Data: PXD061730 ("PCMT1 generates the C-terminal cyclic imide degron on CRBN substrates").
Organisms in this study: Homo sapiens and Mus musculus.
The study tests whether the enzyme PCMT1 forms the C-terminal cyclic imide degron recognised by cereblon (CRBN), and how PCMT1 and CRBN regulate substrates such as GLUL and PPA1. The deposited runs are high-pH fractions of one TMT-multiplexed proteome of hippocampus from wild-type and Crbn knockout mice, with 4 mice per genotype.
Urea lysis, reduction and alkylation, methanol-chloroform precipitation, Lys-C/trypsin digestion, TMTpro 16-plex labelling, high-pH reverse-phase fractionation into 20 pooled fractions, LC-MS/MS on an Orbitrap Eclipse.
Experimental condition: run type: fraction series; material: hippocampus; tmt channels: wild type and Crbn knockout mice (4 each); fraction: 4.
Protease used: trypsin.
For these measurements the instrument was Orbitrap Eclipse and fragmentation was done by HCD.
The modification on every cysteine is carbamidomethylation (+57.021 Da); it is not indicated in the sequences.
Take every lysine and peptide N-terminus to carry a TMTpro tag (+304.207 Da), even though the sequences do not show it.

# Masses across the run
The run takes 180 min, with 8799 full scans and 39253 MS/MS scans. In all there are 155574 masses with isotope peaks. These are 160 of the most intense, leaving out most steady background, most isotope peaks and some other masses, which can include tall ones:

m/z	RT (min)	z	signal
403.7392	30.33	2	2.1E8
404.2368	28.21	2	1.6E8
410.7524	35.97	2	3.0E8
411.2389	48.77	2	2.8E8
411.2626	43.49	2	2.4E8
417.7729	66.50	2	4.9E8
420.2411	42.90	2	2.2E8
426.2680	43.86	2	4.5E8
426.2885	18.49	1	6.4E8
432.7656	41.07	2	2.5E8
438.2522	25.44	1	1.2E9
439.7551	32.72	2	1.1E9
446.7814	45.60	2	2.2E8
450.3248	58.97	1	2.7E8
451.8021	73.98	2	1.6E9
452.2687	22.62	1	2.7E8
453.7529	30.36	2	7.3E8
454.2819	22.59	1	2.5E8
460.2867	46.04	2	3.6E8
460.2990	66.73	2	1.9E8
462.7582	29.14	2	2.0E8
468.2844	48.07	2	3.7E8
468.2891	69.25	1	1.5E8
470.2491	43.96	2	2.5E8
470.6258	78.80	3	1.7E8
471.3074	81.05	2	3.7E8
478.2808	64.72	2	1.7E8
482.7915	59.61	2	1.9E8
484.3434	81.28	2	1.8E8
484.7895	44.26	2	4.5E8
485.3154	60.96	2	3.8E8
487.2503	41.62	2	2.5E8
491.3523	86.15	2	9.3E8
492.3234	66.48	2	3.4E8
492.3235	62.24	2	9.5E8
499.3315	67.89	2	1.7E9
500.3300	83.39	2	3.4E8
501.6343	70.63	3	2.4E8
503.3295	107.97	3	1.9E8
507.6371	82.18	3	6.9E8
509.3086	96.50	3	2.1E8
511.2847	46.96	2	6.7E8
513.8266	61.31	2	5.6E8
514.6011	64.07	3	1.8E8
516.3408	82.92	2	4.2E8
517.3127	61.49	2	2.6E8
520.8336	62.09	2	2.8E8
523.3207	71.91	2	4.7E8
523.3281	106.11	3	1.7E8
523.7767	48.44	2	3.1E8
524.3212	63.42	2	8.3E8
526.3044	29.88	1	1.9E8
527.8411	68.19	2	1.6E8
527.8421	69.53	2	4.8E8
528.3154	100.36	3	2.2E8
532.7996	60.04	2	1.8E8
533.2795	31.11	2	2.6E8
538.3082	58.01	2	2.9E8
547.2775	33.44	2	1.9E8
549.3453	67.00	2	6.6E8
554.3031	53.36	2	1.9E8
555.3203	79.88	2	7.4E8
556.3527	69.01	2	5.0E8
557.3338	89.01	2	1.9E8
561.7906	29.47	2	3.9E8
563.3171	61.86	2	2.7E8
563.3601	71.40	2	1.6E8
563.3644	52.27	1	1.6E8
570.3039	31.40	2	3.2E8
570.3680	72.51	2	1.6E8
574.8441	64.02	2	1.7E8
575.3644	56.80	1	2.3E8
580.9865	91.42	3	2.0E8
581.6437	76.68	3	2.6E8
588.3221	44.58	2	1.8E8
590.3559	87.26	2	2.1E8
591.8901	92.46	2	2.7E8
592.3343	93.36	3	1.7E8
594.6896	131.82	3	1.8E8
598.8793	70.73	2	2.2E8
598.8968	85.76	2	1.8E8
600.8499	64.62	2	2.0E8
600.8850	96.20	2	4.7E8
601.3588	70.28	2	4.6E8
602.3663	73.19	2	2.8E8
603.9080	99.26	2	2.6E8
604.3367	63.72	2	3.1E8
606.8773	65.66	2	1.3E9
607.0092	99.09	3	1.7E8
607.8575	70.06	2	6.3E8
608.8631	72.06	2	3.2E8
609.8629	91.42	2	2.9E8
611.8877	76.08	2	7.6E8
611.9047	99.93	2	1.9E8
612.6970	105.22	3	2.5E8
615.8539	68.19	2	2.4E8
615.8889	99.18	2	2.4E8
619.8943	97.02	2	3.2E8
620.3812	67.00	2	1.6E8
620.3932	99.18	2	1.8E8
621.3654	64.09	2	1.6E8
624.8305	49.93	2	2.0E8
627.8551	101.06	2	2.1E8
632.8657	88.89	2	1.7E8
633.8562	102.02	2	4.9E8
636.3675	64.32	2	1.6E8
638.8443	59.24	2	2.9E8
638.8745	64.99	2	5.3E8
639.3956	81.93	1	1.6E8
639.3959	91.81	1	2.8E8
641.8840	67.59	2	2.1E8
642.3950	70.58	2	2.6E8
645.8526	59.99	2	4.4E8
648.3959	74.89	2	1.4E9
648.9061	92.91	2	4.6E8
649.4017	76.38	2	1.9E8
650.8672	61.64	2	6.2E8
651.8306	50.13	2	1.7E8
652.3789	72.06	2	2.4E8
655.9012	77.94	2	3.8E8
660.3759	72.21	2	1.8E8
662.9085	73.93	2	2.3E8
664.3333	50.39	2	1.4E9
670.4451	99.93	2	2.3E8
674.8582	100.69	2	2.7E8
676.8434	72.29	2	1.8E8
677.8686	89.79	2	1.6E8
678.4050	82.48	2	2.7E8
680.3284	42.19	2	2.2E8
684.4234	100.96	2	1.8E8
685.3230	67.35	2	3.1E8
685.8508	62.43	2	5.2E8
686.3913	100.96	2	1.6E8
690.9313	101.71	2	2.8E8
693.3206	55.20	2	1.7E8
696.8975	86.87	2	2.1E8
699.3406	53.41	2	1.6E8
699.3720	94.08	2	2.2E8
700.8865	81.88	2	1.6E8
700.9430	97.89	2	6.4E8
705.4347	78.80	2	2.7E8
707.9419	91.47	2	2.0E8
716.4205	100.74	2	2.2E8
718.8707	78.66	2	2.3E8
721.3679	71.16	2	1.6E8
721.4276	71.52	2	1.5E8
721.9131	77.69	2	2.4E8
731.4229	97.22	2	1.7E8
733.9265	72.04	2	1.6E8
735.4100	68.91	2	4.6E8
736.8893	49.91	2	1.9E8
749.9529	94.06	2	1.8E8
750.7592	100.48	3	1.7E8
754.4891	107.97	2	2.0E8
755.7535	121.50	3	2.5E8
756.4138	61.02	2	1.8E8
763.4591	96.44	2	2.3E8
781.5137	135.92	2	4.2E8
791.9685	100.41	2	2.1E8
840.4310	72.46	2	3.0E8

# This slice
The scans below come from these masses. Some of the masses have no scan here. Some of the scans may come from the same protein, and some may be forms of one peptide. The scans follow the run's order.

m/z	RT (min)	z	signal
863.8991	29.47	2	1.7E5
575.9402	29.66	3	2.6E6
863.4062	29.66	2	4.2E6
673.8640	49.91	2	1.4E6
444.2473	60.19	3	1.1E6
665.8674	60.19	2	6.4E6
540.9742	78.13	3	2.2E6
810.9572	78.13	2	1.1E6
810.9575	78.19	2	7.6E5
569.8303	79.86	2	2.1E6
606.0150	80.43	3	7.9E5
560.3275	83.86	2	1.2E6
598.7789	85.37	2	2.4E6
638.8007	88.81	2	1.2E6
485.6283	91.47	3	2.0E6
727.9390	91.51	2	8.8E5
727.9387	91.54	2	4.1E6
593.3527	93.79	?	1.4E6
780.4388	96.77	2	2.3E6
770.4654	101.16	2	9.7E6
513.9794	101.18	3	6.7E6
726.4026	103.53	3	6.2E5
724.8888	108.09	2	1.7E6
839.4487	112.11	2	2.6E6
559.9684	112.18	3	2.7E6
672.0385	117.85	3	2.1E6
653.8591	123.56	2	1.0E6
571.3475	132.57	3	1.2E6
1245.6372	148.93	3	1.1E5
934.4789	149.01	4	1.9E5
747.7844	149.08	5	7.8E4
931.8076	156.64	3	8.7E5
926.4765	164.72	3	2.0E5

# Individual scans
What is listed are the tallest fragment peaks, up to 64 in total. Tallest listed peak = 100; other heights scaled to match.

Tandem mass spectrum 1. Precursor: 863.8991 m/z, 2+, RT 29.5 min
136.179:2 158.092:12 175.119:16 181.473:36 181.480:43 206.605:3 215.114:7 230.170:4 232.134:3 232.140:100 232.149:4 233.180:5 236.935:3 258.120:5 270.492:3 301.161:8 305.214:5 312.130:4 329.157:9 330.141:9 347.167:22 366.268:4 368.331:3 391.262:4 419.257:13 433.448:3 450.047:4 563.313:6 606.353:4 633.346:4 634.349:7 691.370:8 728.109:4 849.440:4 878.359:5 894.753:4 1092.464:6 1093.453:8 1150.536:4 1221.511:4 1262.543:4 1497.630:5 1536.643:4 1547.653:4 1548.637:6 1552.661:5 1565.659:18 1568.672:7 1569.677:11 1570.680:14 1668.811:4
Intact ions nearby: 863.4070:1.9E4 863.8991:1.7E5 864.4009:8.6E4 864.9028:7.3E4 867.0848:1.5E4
Peak identities:
158.092  y1-17
175.119  y1
215.114  y2-17
232.140  y2
305.214  tag ion
329.157  y3-18
330.141  y3-17
347.167  y3
391.262  a1
419.257  b1
563.313  b3
606.353  a4
634.349  b4
691.370  b5
849.440  b7
878.359  y10
1093.453  y13
1221.511  y15
Sequence: NSGAGASGGSGSGEN[Deamidated]GR
Reliability: confident, 99%
From: Glutamate receptor 1 (Gria1, P23818)

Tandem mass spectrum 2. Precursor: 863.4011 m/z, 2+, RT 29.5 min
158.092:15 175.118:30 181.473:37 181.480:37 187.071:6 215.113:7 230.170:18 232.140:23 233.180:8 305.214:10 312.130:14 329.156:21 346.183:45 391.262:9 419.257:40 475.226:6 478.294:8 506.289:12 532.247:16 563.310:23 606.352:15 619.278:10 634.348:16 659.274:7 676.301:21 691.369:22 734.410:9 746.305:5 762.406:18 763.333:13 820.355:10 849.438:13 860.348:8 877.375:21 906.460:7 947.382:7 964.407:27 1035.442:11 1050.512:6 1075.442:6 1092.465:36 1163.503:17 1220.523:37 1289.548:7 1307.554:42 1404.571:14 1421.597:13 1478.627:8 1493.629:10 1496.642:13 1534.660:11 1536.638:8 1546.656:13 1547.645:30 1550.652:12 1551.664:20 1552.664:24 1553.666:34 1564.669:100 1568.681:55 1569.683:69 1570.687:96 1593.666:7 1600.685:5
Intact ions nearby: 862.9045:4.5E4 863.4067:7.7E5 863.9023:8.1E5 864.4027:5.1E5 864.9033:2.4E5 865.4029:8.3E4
Against scan 1, the neutral mass is about 1.00 Da lighter. Shared peaks include that scan's b1, b3, b4, b5, b7, y1 and y2. Shifted by that mass: scan 1's y10 to 877.375, y13 to 1092.465, y15 to 1220.523.
Peak identities:
158.092  y1-17
175.118  y1
187.071  int(GE)
215.113  y2-17
232.140  y2
305.214  tag ion
329.156  y3-17
346.183  y3
391.262  a1
419.257  b1
475.226  y4
478.294  a2
506.289  b2
532.247  y5
563.310  b3
606.352  a4
619.278  y6
634.348  b4
659.274  y7-17
676.301  y7
691.369  b5
734.410  a6
746.305  y8-17
762.406  b6
763.333  y8
820.355  y9
849.438  b7
860.348  y10-17
877.375  y10
906.460  b8
947.382  y11-17
964.407  y11
1035.442  y12
1050.512  b10
1075.442  y13-17
1092.465  y13
1163.503  y14
1220.523  y15
1289.548  y16-18
1307.554  y16
1534.660  b16-17
Sequence: NSGAGASGGSGSGENGR
Reliability: fairly confident, 90%
From: Glutamate receptor 1 (Gria1, P23818)

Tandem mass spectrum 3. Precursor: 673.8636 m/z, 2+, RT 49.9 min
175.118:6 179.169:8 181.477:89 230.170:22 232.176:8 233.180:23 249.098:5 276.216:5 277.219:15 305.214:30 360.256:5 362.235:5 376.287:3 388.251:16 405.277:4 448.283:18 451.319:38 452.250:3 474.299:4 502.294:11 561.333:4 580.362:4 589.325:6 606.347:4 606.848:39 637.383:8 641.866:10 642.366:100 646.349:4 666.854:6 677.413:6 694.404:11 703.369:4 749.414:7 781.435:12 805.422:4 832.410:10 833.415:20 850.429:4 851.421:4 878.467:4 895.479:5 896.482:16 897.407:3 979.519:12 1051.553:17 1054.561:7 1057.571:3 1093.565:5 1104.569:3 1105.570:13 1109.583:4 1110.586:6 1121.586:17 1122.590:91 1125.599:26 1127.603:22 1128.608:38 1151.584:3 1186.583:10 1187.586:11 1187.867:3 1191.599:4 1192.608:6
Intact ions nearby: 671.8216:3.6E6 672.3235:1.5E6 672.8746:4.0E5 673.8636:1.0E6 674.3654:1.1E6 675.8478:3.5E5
Peak identities:
305.214  tag ion
451.319  y1
452.250  b1
502.294  b2-64
580.362  y2
589.325  b3-64
637.383  y3
641.866  prec-64^2
646.349  b4-64
694.404  y4
703.369  b5-64
781.435  y5
832.410  b6-64
895.479  y6
Sequence: M[Oxidation]NSGGEK
Reliability: fairly confident, 90%
From: Rap guanine nucleotide exchange factor 4 (Rapgef4, Q9EQZ6)

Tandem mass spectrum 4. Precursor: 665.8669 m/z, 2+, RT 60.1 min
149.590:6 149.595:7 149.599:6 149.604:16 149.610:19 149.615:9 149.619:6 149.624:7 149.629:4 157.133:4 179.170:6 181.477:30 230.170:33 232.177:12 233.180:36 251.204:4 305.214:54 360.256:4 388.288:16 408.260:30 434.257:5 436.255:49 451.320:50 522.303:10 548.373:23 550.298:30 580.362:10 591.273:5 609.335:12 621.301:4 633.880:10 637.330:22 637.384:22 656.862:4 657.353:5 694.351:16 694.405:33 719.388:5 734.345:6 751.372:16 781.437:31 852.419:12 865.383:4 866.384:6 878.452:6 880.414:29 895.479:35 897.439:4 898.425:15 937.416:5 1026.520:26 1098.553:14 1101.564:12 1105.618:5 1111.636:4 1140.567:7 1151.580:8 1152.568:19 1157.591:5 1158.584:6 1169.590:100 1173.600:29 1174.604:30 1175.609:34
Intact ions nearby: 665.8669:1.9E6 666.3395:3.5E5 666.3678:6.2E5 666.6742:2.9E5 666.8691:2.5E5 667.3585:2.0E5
Compared with scan 3, the neutral mass is about 15.99 Da lighter. Recurring here: scan 3's y1, y2, y3, y4, y5 and y6. Shifted by that mass: scan 3's b1 to 436.255.
Peak identities:
305.214  tag ion
408.260  a1
436.255  b1
451.320  y1
522.303  a2
550.298  b2
580.362  y2
609.335  a3
637.330  b3
637.384  y3
656.862  prec-18^2
657.353  prec-17^2
694.351  b4
694.405  y4
734.345  b5-17
751.372  b5
781.437  y5
852.419  a6
878.452  y6-17
880.414  b6
895.479  y6
Sequence: MNSGGEK
Reliability: confident, 99%
From: Rap guanine nucleotide exchange factor 4 (Rapgef4, Q9EQZ6)

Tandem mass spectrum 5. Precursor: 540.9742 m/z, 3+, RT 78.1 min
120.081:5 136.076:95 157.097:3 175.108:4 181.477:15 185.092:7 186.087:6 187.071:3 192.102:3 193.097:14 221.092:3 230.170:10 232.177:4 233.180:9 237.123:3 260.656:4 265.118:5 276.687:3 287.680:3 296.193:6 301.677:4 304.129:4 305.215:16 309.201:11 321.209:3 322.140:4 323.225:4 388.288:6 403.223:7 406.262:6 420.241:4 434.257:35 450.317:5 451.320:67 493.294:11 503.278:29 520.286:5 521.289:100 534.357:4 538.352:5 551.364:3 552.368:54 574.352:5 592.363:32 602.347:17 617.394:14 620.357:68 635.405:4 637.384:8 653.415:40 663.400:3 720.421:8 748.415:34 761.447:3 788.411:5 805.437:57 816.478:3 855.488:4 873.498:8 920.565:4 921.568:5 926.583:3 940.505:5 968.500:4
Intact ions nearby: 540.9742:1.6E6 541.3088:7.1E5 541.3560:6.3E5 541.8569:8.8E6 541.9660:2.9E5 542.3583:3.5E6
Peak identities:
136.076  immonium Y
186.087  int(QG)
193.097  int(GY-28)
221.092  int(GY)
237.123  int(YT-28)
265.118  int(YT)
276.687  y2^2
304.129  int(GYT-18)
305.215  tag ion
322.140  int(GYT)
406.262  a1
434.257  b1
451.320  y1
493.294  a2
503.278  b2-18
521.289  b2
534.357  y2-18
552.368  y2
592.363  a3
602.347  b3-18
620.357  b3
635.405  y3-18
653.415  y3
720.421  a4
748.415  b4
788.411  b5-17
805.437  b5
816.478  y4
855.488  y5-18
873.498  y5
940.505  a6
968.500  b6
Sequence: ESVQGYTTK
Reliability: confident, 99%
From: Ubiquitin carboxyl-terminal hydrolase 10 (Usp10, P52479)

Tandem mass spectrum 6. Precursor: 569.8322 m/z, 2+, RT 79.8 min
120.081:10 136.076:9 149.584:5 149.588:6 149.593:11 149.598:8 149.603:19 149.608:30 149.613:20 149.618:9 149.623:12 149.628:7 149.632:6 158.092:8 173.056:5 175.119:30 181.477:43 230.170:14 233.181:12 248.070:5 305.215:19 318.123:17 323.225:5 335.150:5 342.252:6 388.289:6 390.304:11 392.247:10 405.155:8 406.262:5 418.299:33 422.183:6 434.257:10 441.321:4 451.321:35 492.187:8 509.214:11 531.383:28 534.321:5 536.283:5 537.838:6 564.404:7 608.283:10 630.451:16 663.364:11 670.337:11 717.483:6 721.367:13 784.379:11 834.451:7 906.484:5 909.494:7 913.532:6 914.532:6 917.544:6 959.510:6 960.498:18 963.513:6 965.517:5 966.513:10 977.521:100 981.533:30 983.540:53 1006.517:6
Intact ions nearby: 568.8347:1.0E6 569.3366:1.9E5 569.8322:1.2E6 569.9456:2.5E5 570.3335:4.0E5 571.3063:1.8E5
Peak identities:
158.092  y1-17
175.119  y1
305.215  tag ion
318.123  y2-17
335.150  y2
390.304  a1
405.155  y3-17
418.299  b1
422.183  y3
492.187  y4-17
509.214  y4
531.383  b2
608.283  y5
630.451  b3
717.483  b4
721.367  y6
Sequence: LLVSSCR
Reliability: confident, 99%
From: Beta-1,3-glucosyltransferase (B3glct, Q8BHT6)

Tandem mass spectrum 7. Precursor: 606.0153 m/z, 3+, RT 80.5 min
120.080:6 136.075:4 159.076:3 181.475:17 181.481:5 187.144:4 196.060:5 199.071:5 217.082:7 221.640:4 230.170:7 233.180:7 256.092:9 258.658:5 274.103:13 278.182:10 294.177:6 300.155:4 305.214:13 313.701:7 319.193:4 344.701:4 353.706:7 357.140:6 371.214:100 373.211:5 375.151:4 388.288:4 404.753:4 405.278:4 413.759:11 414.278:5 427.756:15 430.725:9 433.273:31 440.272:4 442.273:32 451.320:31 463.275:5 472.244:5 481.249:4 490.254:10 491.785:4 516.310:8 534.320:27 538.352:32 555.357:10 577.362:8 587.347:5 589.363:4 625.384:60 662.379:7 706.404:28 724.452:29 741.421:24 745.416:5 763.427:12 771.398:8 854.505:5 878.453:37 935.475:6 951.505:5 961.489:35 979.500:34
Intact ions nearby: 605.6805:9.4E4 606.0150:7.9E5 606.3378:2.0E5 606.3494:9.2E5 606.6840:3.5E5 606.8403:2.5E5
Peak identities:
159.076  int(TG)
199.071  int(DT-18)
217.082  int(DT)
256.092  int(TGD-18)
274.103  int(TGD)
305.214  tag ion
375.151  int(TGDT)
405.278  a1
433.273  b1
451.320  y1
516.310  b2-18
534.320  b2
538.352  y2
577.362  a3
587.347  b3-18
625.384  y3
706.404  b4
724.452  y4
745.416  b5-18
763.427  b5
878.453  b6
951.505  a7
961.489  b7-18
979.500  b7
Sequence: QTATGDTIVSSK
Reliability: confident, 99%
From: Ribosome-releasing factor 2, mitochondrial (Gfm2, Q8R2Q4)

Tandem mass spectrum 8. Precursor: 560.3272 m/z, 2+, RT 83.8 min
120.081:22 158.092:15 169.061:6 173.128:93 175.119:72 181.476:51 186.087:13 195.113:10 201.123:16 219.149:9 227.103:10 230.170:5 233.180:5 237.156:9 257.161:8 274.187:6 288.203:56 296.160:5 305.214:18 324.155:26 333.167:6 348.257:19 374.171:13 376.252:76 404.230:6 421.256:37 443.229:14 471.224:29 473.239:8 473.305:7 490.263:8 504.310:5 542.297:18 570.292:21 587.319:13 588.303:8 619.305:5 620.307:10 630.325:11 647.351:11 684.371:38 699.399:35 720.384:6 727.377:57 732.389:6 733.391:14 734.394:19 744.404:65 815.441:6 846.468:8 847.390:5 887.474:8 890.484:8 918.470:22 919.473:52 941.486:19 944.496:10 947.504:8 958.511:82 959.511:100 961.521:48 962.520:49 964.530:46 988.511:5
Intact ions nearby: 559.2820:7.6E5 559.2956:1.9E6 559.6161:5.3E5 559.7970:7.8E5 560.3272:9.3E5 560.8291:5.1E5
Peak identities:
120.081  immonium F
158.092  y1-17
175.119  y1
257.161  y2-17
274.187  y2
305.214  tag ion
324.155  int(PPE)
348.257  a1
374.171  int(PEF)
376.252  b1
404.230  y3-17
421.256  y3
471.224  int(PPEF)
473.239  int(PEFV)
473.305  b2
570.292  int(PPEFV)
630.325  y5-17
647.351  y5
699.399  b4
727.377  y6-17
744.404  y6
846.468  b5
Sequence: APPEFVR
Reliability: fairly confident, 95%
From: PRKR-interacting protein 1 (Prkrip1, Q9CWV6)

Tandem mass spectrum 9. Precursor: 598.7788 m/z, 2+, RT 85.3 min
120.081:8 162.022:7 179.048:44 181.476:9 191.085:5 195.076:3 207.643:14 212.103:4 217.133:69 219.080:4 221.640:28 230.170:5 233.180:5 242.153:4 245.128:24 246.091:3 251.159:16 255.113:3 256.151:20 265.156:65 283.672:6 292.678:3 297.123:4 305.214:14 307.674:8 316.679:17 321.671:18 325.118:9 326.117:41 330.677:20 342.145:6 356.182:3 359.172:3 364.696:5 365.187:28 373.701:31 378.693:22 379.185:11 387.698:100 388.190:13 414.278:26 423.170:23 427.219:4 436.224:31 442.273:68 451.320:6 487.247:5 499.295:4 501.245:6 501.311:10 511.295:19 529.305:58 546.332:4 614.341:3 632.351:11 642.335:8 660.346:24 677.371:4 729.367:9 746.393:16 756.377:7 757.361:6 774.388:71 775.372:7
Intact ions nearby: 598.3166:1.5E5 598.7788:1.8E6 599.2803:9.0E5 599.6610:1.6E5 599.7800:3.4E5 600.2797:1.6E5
Peak identities:
120.081  immonium F
179.048  y1
191.085  int(SM-28)
212.103  int(NP)
217.133  int(PF-28)
219.080  int(SM)
245.128  int(PF)
246.091  int(MN)
305.214  tag ion
326.117  y2
359.172  int(NPF)
378.693  b4-18^2
379.185  b4-17^2
387.698  b4^2
414.278  a1
423.170  y3
427.219  b5-18^2
436.224  b5^2
442.273  b1
501.245  b6-17^2
501.311  a2
511.295  b2-18
529.305  b2
632.351  a3
642.335  b3-18
660.346  b3
746.393  a4
756.377  b4-18
757.361  b4-17
774.388  b4
Sequence: HSMNPFC
Reliability: confident, 99%
From: Electron transfer flavoprotein subunit beta (Etfb, Q9DCW4)

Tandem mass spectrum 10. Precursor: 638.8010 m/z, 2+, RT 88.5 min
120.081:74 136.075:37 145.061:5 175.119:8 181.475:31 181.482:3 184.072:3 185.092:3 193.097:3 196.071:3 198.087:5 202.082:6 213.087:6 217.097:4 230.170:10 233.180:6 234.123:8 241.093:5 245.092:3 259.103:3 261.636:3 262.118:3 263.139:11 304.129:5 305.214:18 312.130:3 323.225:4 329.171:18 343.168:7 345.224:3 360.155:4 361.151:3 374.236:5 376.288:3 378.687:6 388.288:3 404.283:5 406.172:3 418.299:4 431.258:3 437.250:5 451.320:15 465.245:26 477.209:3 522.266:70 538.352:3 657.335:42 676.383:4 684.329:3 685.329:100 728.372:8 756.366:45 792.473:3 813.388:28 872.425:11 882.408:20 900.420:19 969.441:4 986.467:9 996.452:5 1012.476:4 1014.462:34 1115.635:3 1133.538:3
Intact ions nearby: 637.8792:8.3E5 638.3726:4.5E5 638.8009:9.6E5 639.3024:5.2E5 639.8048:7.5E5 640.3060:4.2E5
Peak identities:
120.081  immonium F
136.075  immonium Y
145.061  int(GS)
184.072  int(SN-18)
202.082  int(SN)
234.123  int(NF-28)
241.093  int(GSN-18)
259.103  int(GSN)
262.118  int(NF)
263.139  y2
305.214  tag ion
360.155  y3-17
406.172  int(GSNF)
437.250  a1
465.245  b1
522.266  b2
657.335  a3
685.329  b3
728.372  a4
756.366  b4
813.388  b5
872.425  a6
882.408  b6-18
900.420  b6
986.467  a7
996.452  b7-18
1014.462  b7
Sequence: CGYAGSNFP
Reliability: confident, 99%
From: Actin-related protein 2 (Actr2, P61161)

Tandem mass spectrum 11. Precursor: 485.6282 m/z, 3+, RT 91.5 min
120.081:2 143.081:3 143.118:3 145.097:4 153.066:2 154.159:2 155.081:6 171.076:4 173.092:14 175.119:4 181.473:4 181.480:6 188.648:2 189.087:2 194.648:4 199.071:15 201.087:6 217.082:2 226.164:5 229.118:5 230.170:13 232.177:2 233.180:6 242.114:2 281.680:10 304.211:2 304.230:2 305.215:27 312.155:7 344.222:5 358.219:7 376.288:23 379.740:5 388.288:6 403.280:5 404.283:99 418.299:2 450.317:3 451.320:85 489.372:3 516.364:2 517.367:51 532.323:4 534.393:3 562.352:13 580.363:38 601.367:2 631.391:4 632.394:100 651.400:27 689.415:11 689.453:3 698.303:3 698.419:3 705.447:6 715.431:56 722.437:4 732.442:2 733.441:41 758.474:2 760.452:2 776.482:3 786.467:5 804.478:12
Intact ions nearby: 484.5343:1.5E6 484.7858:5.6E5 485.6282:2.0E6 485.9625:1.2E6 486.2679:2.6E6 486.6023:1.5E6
Peak identities:
143.081  int(AA)
145.097  int(TA-28)
155.081  int(TA-18)
173.092  int(TA)
189.087  int(DT-28)
199.071  int(DT-18)
201.087  int(AE)
217.082  int(DT)
226.164  y1^2
229.118  int(LD)
281.680  y2-18^2
305.215  tag ion
376.288  a1
404.283  b1
451.320  y1
489.372  a2
517.367  b2
562.352  y2-18
580.363  y2
632.394  b3
651.400  y3
705.447  a4
715.431  b4-18
722.437  y4
733.441  b4
776.482  a5
786.467  b5-18
804.478  b5
Sequence: VLDTAAEK
Reliability: confident, 99%
From: Glutamate receptor 1 (Gria1, P23818)

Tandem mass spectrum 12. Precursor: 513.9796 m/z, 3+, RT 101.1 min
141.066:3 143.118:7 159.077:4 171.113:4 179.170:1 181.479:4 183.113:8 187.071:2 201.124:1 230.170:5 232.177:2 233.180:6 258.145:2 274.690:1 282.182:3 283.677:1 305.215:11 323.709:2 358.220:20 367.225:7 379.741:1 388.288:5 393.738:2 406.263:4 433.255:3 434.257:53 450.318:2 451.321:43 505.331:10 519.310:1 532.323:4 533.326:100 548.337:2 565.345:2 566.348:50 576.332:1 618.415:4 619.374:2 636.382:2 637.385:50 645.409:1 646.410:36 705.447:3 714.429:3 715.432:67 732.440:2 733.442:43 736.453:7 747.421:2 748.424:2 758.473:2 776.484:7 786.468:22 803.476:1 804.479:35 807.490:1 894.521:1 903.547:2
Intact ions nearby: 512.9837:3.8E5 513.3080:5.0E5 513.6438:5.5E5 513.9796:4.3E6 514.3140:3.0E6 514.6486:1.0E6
Peak identities:
141.066  int(SA-18)
143.118  int(AV-28)
159.077  int(SA)
171.113  int(AV)
183.113  int(IS-18)
187.071  int(AD)
201.124  int(IS)
258.145  int(SAV)
283.677  y2^2
305.215  tag ion
406.263  a1
434.257  b1
451.321  y1
505.331  a2
533.326  b2
548.337  y2-18
566.348  y2
618.415  a3
619.374  y3-18
637.385  y3
646.410  b3
705.447  a4
715.432  b4-18
733.442  b4
736.453  y4
776.484  a5
786.468  b5-18
804.479  b5
807.490  y5
894.521  y6
903.547  b6
Sequence: EVISAVADK
Reliability: confident, 99%
From: Rap guanine nucleotide exchange factor 4 (Rapgef4, Q9EQZ6)

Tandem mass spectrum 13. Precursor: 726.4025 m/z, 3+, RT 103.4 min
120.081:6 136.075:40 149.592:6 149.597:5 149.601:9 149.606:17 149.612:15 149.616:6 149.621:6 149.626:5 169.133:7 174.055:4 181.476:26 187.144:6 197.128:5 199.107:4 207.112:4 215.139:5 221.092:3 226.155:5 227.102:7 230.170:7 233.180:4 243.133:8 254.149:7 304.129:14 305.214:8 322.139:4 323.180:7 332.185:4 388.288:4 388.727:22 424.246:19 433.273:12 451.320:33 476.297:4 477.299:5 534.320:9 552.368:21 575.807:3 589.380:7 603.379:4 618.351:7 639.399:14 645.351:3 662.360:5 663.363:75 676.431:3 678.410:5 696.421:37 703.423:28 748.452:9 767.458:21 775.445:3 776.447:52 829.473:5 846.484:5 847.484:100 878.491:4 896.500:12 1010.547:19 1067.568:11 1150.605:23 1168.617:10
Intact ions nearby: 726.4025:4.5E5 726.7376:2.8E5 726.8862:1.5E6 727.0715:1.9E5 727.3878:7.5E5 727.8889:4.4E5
Peak identities:
136.075  immonium Y
187.144  int(TL-28)
197.128  int(TL-18)
215.139  int(TL)
221.092  int(YG)
243.133  int(EI)
304.129  int(YGT-18)
305.214  tag ion
322.139  int(YGT)
433.273  b1
451.320  y1
534.320  b2
552.368  y2
639.399  y3
645.351  b3-18
663.363  b3
678.410  y4-18
696.421  y4
748.452  a4
767.458  y5
776.447  b4
829.473  b5-18
847.484  b5
878.491  y6-18
896.500  y6
1010.547  b6
1067.568  b7
1150.605  b8-18
1168.617  b8
Sequence: QTEIAYGTLEAGSTK
Reliability: confident, 99%
From: Glutamate receptor 1 (Gria1, P23818)

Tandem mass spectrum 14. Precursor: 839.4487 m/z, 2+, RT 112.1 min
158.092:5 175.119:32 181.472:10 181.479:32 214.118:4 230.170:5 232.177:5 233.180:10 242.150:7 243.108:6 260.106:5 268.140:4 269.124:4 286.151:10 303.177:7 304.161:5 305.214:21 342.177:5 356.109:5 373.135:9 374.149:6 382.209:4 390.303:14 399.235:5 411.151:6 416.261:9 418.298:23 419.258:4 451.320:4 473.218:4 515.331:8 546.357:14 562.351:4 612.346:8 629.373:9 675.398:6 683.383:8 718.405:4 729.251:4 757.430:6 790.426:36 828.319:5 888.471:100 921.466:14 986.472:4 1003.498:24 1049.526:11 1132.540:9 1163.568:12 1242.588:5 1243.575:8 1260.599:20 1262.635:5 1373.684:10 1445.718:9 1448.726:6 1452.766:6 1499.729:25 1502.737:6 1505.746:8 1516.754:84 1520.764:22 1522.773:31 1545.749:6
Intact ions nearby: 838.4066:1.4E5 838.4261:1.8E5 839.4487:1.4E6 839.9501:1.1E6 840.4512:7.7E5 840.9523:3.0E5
Peak identities:
158.092  y1-17
175.119  y1
214.118  int(NV)
242.150  int(LQ)
243.108  int(QN)
260.106  int(MQ)
286.151  y2-17
303.177  y2
305.214  tag ion
342.177  int(QNV)
373.135  int(QED)
374.149  int(MQN)
390.303  a1
399.235  y3-17
416.261  y3
418.298  b1
473.218  int(MQNV)
515.331  y4
546.357  b2
612.346  y5-17
629.373  y5
675.398  b3
757.430  y6
790.426  b4
888.471  y7
921.466  b5
986.472  y8-17
1003.498  y8
1049.526  b6
1132.540  y9
1163.568  b7
1242.588  y10-18
1243.575  y10-17
1260.599  y10
1262.635  b8
Sequence: LQEDMQNVLQR
Reliability: confident, 99%
From: Acyl-CoA-binding domain-containing protein 5 (Acbd5, Q5XG73)

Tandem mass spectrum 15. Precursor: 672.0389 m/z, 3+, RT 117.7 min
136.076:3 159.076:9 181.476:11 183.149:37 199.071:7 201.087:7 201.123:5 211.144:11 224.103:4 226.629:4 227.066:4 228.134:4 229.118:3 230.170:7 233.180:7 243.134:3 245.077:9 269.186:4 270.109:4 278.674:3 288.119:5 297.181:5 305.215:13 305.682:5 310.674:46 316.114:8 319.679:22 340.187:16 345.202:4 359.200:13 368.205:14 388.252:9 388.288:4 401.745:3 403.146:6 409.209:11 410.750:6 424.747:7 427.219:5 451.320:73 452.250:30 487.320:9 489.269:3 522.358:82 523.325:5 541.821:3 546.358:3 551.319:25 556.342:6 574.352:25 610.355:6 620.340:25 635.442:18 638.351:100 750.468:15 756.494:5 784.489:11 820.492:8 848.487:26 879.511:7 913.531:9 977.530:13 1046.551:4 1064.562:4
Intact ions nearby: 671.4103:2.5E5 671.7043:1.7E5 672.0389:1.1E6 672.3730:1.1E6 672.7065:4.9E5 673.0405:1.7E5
Peak identities:
159.076  int(SA)
183.149  int(PI-28)
201.087  int(AE)
201.123  int(DL-28)
211.144  int(PI)
227.066  int(ED-18)
229.118  int(DL)
243.134  int(IE)
245.077  int(ED)
270.109  int(ESA-18)
288.119  int(ESA)
305.215  tag ion
316.114  int(AED)
340.187  int(PIE)
403.146  int(SAED)
427.219  int(SPIE)
451.320  y1
452.250  b1
487.320  b2-64
522.358  y2
523.325  a2
551.319  b2
574.352  b3-64
610.355  a3
620.340  b3-18
635.442  y3
638.351  b3
750.468  y4
784.489  b5-64
820.492  a5
848.487  b5
879.511  y5
913.531  b6-64
977.530  b6
1046.551  b7-18
1064.562  b7
Sequence: M[Oxidation]VSPIESAEDLAK
Reliability: confident, 99%
From: Glutamate receptor 1 (Gria1, P23818) (or a close relative)

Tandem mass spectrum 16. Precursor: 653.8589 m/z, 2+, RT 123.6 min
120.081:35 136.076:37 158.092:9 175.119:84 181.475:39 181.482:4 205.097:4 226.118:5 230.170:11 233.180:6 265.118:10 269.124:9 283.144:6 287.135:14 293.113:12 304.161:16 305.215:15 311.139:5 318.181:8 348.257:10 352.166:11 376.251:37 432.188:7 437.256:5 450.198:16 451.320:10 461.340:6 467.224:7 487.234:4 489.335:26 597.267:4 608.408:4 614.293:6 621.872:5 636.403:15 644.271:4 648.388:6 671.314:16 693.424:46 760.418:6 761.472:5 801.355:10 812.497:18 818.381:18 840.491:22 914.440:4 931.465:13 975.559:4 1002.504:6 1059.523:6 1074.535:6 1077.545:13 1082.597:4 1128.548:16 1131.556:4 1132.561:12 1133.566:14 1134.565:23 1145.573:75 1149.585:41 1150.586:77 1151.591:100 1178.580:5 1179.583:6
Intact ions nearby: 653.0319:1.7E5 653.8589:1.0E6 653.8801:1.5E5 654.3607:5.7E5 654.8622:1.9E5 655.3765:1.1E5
Peak identities:
120.081  immonium F
136.076  immonium Y
158.092  y1-17
175.119  y1
205.097  int(FG)
265.118  int(YE-28)
283.144  int(FY-28)
287.135  y2-17
293.113  int(YE)
304.161  y2
305.215  tag ion
311.139  int(FY)
318.181  int(IFG)
348.257  a1
352.166  int(FGF)
376.251  b1
450.198  y3-17
461.340  a2
467.224  y3
489.335  b2
597.267  y4-17
608.408  a3
614.293  y4
636.403  b3
671.314  y5
693.424  b4
801.355  y6-17
812.497  a5
818.381  y6
840.491  b5
914.440  y7-17
931.465  y7
Sequence: AIFGFYER
Reliability: confident, 99%
From: Glutamate receptor 1 (Gria1, P23818)

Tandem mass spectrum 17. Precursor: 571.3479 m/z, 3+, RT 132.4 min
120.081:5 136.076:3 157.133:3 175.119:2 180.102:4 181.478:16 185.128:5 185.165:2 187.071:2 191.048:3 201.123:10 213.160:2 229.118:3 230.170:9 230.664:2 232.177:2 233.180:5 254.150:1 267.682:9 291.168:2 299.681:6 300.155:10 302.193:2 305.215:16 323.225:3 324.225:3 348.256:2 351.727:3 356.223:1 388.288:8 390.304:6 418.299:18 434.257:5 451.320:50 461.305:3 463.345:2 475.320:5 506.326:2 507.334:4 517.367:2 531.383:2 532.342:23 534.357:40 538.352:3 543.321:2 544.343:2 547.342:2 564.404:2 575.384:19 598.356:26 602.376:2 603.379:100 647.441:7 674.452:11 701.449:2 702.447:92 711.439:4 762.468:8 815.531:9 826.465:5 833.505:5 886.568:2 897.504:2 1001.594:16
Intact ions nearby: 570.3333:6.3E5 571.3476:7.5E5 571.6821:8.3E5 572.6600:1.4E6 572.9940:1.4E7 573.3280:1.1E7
Peak identities:
157.133  int(LA-28)
185.128  int(LA)
185.165  int(VL-28)
187.071  int(AD)
201.123  int(DI-28)
213.160  int(VL)
229.118  int(DI)
267.682  y2-64^2
291.168  y2-17^2
299.681  y2^2
300.155  int(LAD)
305.215  tag ion
324.225  y3-64^2
356.223  y3^2
390.304  a1
418.299  b1
451.320  y1
475.320  b2
532.342  b3
534.357  y2-64
575.384  a4
598.356  y2
603.379  b4
647.441  y3-64
674.452  a5
702.447  b5
711.439  y3
762.468  y4-64
815.531  b6
826.465  y4
833.505  y5-64
886.568  b7
897.504  y5
1001.594  b8
Sequence: LGGAVLADIM[Oxidation]K
Reliability: confident, 99%
From: Actin-related protein 2 (Actr2, P61161)

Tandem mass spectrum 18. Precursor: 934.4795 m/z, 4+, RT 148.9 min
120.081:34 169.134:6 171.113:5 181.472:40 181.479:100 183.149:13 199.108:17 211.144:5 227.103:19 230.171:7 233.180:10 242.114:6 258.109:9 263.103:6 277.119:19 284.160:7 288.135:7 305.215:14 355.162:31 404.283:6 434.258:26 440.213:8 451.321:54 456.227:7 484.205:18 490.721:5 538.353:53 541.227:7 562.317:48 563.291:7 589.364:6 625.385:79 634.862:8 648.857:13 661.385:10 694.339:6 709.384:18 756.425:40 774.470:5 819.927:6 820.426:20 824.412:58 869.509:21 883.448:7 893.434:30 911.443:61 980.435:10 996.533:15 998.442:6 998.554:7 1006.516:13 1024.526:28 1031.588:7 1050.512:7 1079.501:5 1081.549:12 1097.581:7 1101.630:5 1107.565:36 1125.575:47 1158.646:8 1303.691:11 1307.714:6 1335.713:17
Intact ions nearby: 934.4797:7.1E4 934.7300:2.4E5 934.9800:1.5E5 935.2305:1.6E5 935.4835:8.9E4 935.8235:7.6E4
Peak identities:
120.081  immonium F
171.113  int(TP-28)
183.149  int(PL-28)
199.108  int(TP)
211.144  int(PL)
227.103  int(PE)
258.109  int(EQ)
263.103  int(FD)
277.119  int(FE)
305.215  tag ion
355.162  int(PEQ)
434.258  b1
451.321  y1
484.205  int(PEQE)
538.353  y2
541.227  int(PEQEG)
562.317  b2
625.385  y3
694.339  int(PLPEQE)
709.384  b3
756.425  y4
824.412  b4
869.509  y5
883.448  a5
893.434  b5-18
911.443  b5
996.533  a6
998.554  y6
1006.516  b6-18
1024.526  b6
1097.581  a7
1107.565  b7-18
1125.575  b7
1303.691  y9
1307.714  a9
1335.713  b9
Sequence: EQFDSLTPLPEQEGPTTGTVGTFELMSSK
Reliability: confident, 99%
From: Rap guanine nucleotide exchange factor 4 (Rapgef4, Q9EQZ6)

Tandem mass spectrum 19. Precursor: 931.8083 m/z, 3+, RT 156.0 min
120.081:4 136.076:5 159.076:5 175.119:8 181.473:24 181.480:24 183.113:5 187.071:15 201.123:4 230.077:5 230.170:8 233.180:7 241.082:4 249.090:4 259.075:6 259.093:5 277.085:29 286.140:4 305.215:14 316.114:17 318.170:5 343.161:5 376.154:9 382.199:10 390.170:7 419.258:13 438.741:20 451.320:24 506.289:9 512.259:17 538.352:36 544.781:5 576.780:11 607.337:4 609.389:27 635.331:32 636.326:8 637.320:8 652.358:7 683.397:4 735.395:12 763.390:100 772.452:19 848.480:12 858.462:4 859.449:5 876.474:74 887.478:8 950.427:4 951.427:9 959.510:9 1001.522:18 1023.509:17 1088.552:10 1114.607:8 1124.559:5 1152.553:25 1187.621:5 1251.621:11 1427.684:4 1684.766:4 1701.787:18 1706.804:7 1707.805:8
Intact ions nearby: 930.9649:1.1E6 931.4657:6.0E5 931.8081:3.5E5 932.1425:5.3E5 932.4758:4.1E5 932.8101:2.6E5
Peak identities:
136.076  immonium Y
159.076  int(AS)
187.071  int(GE)
230.077  int(ND)
241.082  int(EE-18)
249.090  int(M[Oxidation]E-28)
259.075  int(M[Oxidation]E-18)
259.093  int(EE)
277.085  int(M[Oxidation]E)
286.140  int(EVG)
305.215  tag ion
316.114  int(GEE)
343.161  int(IND)
376.154  int(M[Oxidation]EV)
390.170  int(IM[Oxidation]E)
419.258  b1
451.320  y1
506.289  b2
538.352  y2
607.337  a3
609.389  y3
635.331  b3
735.395  a4
763.390  b4
772.452  y4
848.480  a5
858.462  b5-18
859.449  b5-17
876.474  b5
887.478  y5
959.510  b6-64
1001.522  y6
1023.509  b6
1088.552  b7-64
1114.607  y7
1124.559  a7
1152.553  b7
1187.621  b8-64
1251.621  b8
Sequence: NSEQIM[Oxidation]EVGEELINDYASK
Reliability: confident, 99%
From: ER membrane protein complex subunit 2 (Emc2, Q9CRD2)

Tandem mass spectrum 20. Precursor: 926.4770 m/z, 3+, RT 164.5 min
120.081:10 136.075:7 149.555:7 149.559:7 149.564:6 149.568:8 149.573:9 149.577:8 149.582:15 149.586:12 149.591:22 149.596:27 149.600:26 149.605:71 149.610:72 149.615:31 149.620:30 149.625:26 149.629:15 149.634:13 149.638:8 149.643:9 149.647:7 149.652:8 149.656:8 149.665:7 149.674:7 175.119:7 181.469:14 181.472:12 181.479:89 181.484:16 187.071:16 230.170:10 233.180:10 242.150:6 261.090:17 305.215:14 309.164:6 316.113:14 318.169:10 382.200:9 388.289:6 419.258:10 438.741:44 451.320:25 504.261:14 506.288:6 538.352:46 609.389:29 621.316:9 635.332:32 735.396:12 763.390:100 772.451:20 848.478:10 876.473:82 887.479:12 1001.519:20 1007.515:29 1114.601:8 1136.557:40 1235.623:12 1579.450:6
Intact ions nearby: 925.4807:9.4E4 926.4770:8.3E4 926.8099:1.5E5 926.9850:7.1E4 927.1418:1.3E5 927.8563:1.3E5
Compared with scan 19, this peptide measures about 15.99 Da lighter. Shared peaks include that scan's b5, y1, y2, y3, y4, y5, y6 and y7. Moved by the same mass: that scan's b6 to 1007.515, b7 to 1136.557, b8 to 1235.623.
Peak identities:
136.075  immonium Y
305.215  tag ion
316.113  int(GEE)
419.258  b1
451.320  y1
506.288  b2
538.352  y2
609.389  y3
635.332  b3
735.396  a4
763.390  b4
772.451  y4
848.478  a5
876.473  b5
887.479  y5
1001.519  y6
1007.515  b6
1114.601  y7
1136.557  b7
1235.623  b8
Sequence: NSEQIMEVGEELINDYASK
Reliability: confident, 99%
From: ER membrane protein complex subunit 2 (Emc2, Q9CRD2)

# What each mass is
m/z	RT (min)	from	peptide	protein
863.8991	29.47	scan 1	NSGAGASGGSGSGEN[Deamidated]GR	Gria1
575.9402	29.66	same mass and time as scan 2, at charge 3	NSGAGASGGSGSGENGR	Gria1
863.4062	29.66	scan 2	NSGAGASGGSGSGENGR	Gria1
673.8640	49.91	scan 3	M[Oxidation]NSGGEK	Rapgef4
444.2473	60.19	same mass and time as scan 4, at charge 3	MNSGGEK	Rapgef4
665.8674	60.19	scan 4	MNSGGEK	Rapgef4
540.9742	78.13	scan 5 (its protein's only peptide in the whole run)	ESVQGYTTK	Usp10 (rests on one peptide)
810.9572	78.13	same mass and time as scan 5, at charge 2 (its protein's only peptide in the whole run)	ESVQGYTTK	Usp10 (rests on one peptide)
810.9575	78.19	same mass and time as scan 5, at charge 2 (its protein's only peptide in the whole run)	ESVQGYTTK	Usp10 (rests on one peptide)
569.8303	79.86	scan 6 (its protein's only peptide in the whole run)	LLVSSCR	B3glct (rests on one peptide)
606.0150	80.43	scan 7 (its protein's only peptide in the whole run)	QTATGDTIVSSK	Gfm2 (rests on one peptide)
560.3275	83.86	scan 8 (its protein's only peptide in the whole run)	APPEFVR	Prkrip1 (rests on one peptide)
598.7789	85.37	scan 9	HSMNPFC	Etfb
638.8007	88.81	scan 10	CGYAGSNFP	Actr2
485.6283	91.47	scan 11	VLDTAAEK	Gria1
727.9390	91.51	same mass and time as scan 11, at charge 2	VLDTAAEK	Gria1
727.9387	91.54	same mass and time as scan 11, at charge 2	VLDTAAEK	Gria1
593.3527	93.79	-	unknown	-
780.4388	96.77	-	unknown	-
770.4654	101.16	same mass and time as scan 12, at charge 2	EVISAVADK	Rapgef4
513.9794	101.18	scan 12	EVISAVADK	Rapgef4
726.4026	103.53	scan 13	QTEIAYGTLEAGSTK	Gria1
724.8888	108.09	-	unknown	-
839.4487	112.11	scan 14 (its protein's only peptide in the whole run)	LQEDMQNVLQR	Acbd5 (rests on one peptide)
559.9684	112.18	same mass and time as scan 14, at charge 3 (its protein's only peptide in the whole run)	LQEDMQNVLQR	Acbd5 (rests on one peptide)
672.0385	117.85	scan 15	M[Oxidation]VSPIESAEDLAK	Gria1 (or a close relative)
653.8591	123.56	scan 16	AIFGFYER	Gria1
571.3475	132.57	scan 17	LGGAVLADIM[Oxidation]K	Actr2
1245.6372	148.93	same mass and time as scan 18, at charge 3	EQFDSLTPLPEQEGPTTGTVGTFELMSSK	Rapgef4
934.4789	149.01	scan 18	EQFDSLTPLPEQEGPTTGTVGTFELMSSK	Rapgef4
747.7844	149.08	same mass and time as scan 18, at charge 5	EQFDSLTPLPEQEGPTTGTVGTFELMSSK	Rapgef4
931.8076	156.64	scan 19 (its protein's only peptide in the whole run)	NSEQIM[Oxidation]EVGEELINDYASK	Emc2 (rests on one peptide)
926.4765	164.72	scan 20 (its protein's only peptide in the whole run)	NSEQIMEVGEELINDYASK	Emc2 (rests on one peptide)

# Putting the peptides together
- Scans 1, 2, 11, 13, 15 and 16: 5 peptides of Glutamate receptor 1 (Gria1, P23818). These scans cover residues 84-91, 161-168, 643-670 and 862-878 of its 907 residues. 1 of the peptides could also come from a close relative.
- Scans 3, 4, 12 and 18: 3 peptides of Rap guanine nucleotide exchange factor 4 (Rapgef4, Q9EQZ6). These scans cover residues 694-702, 714-720 and 746-774 of its 1011 residues.
- Scans 10 and 17: 2 peptides of Actin-related protein 2 (Actr2, P61161). These scans cover residues 20-28 and 356-366 of its 394 residues.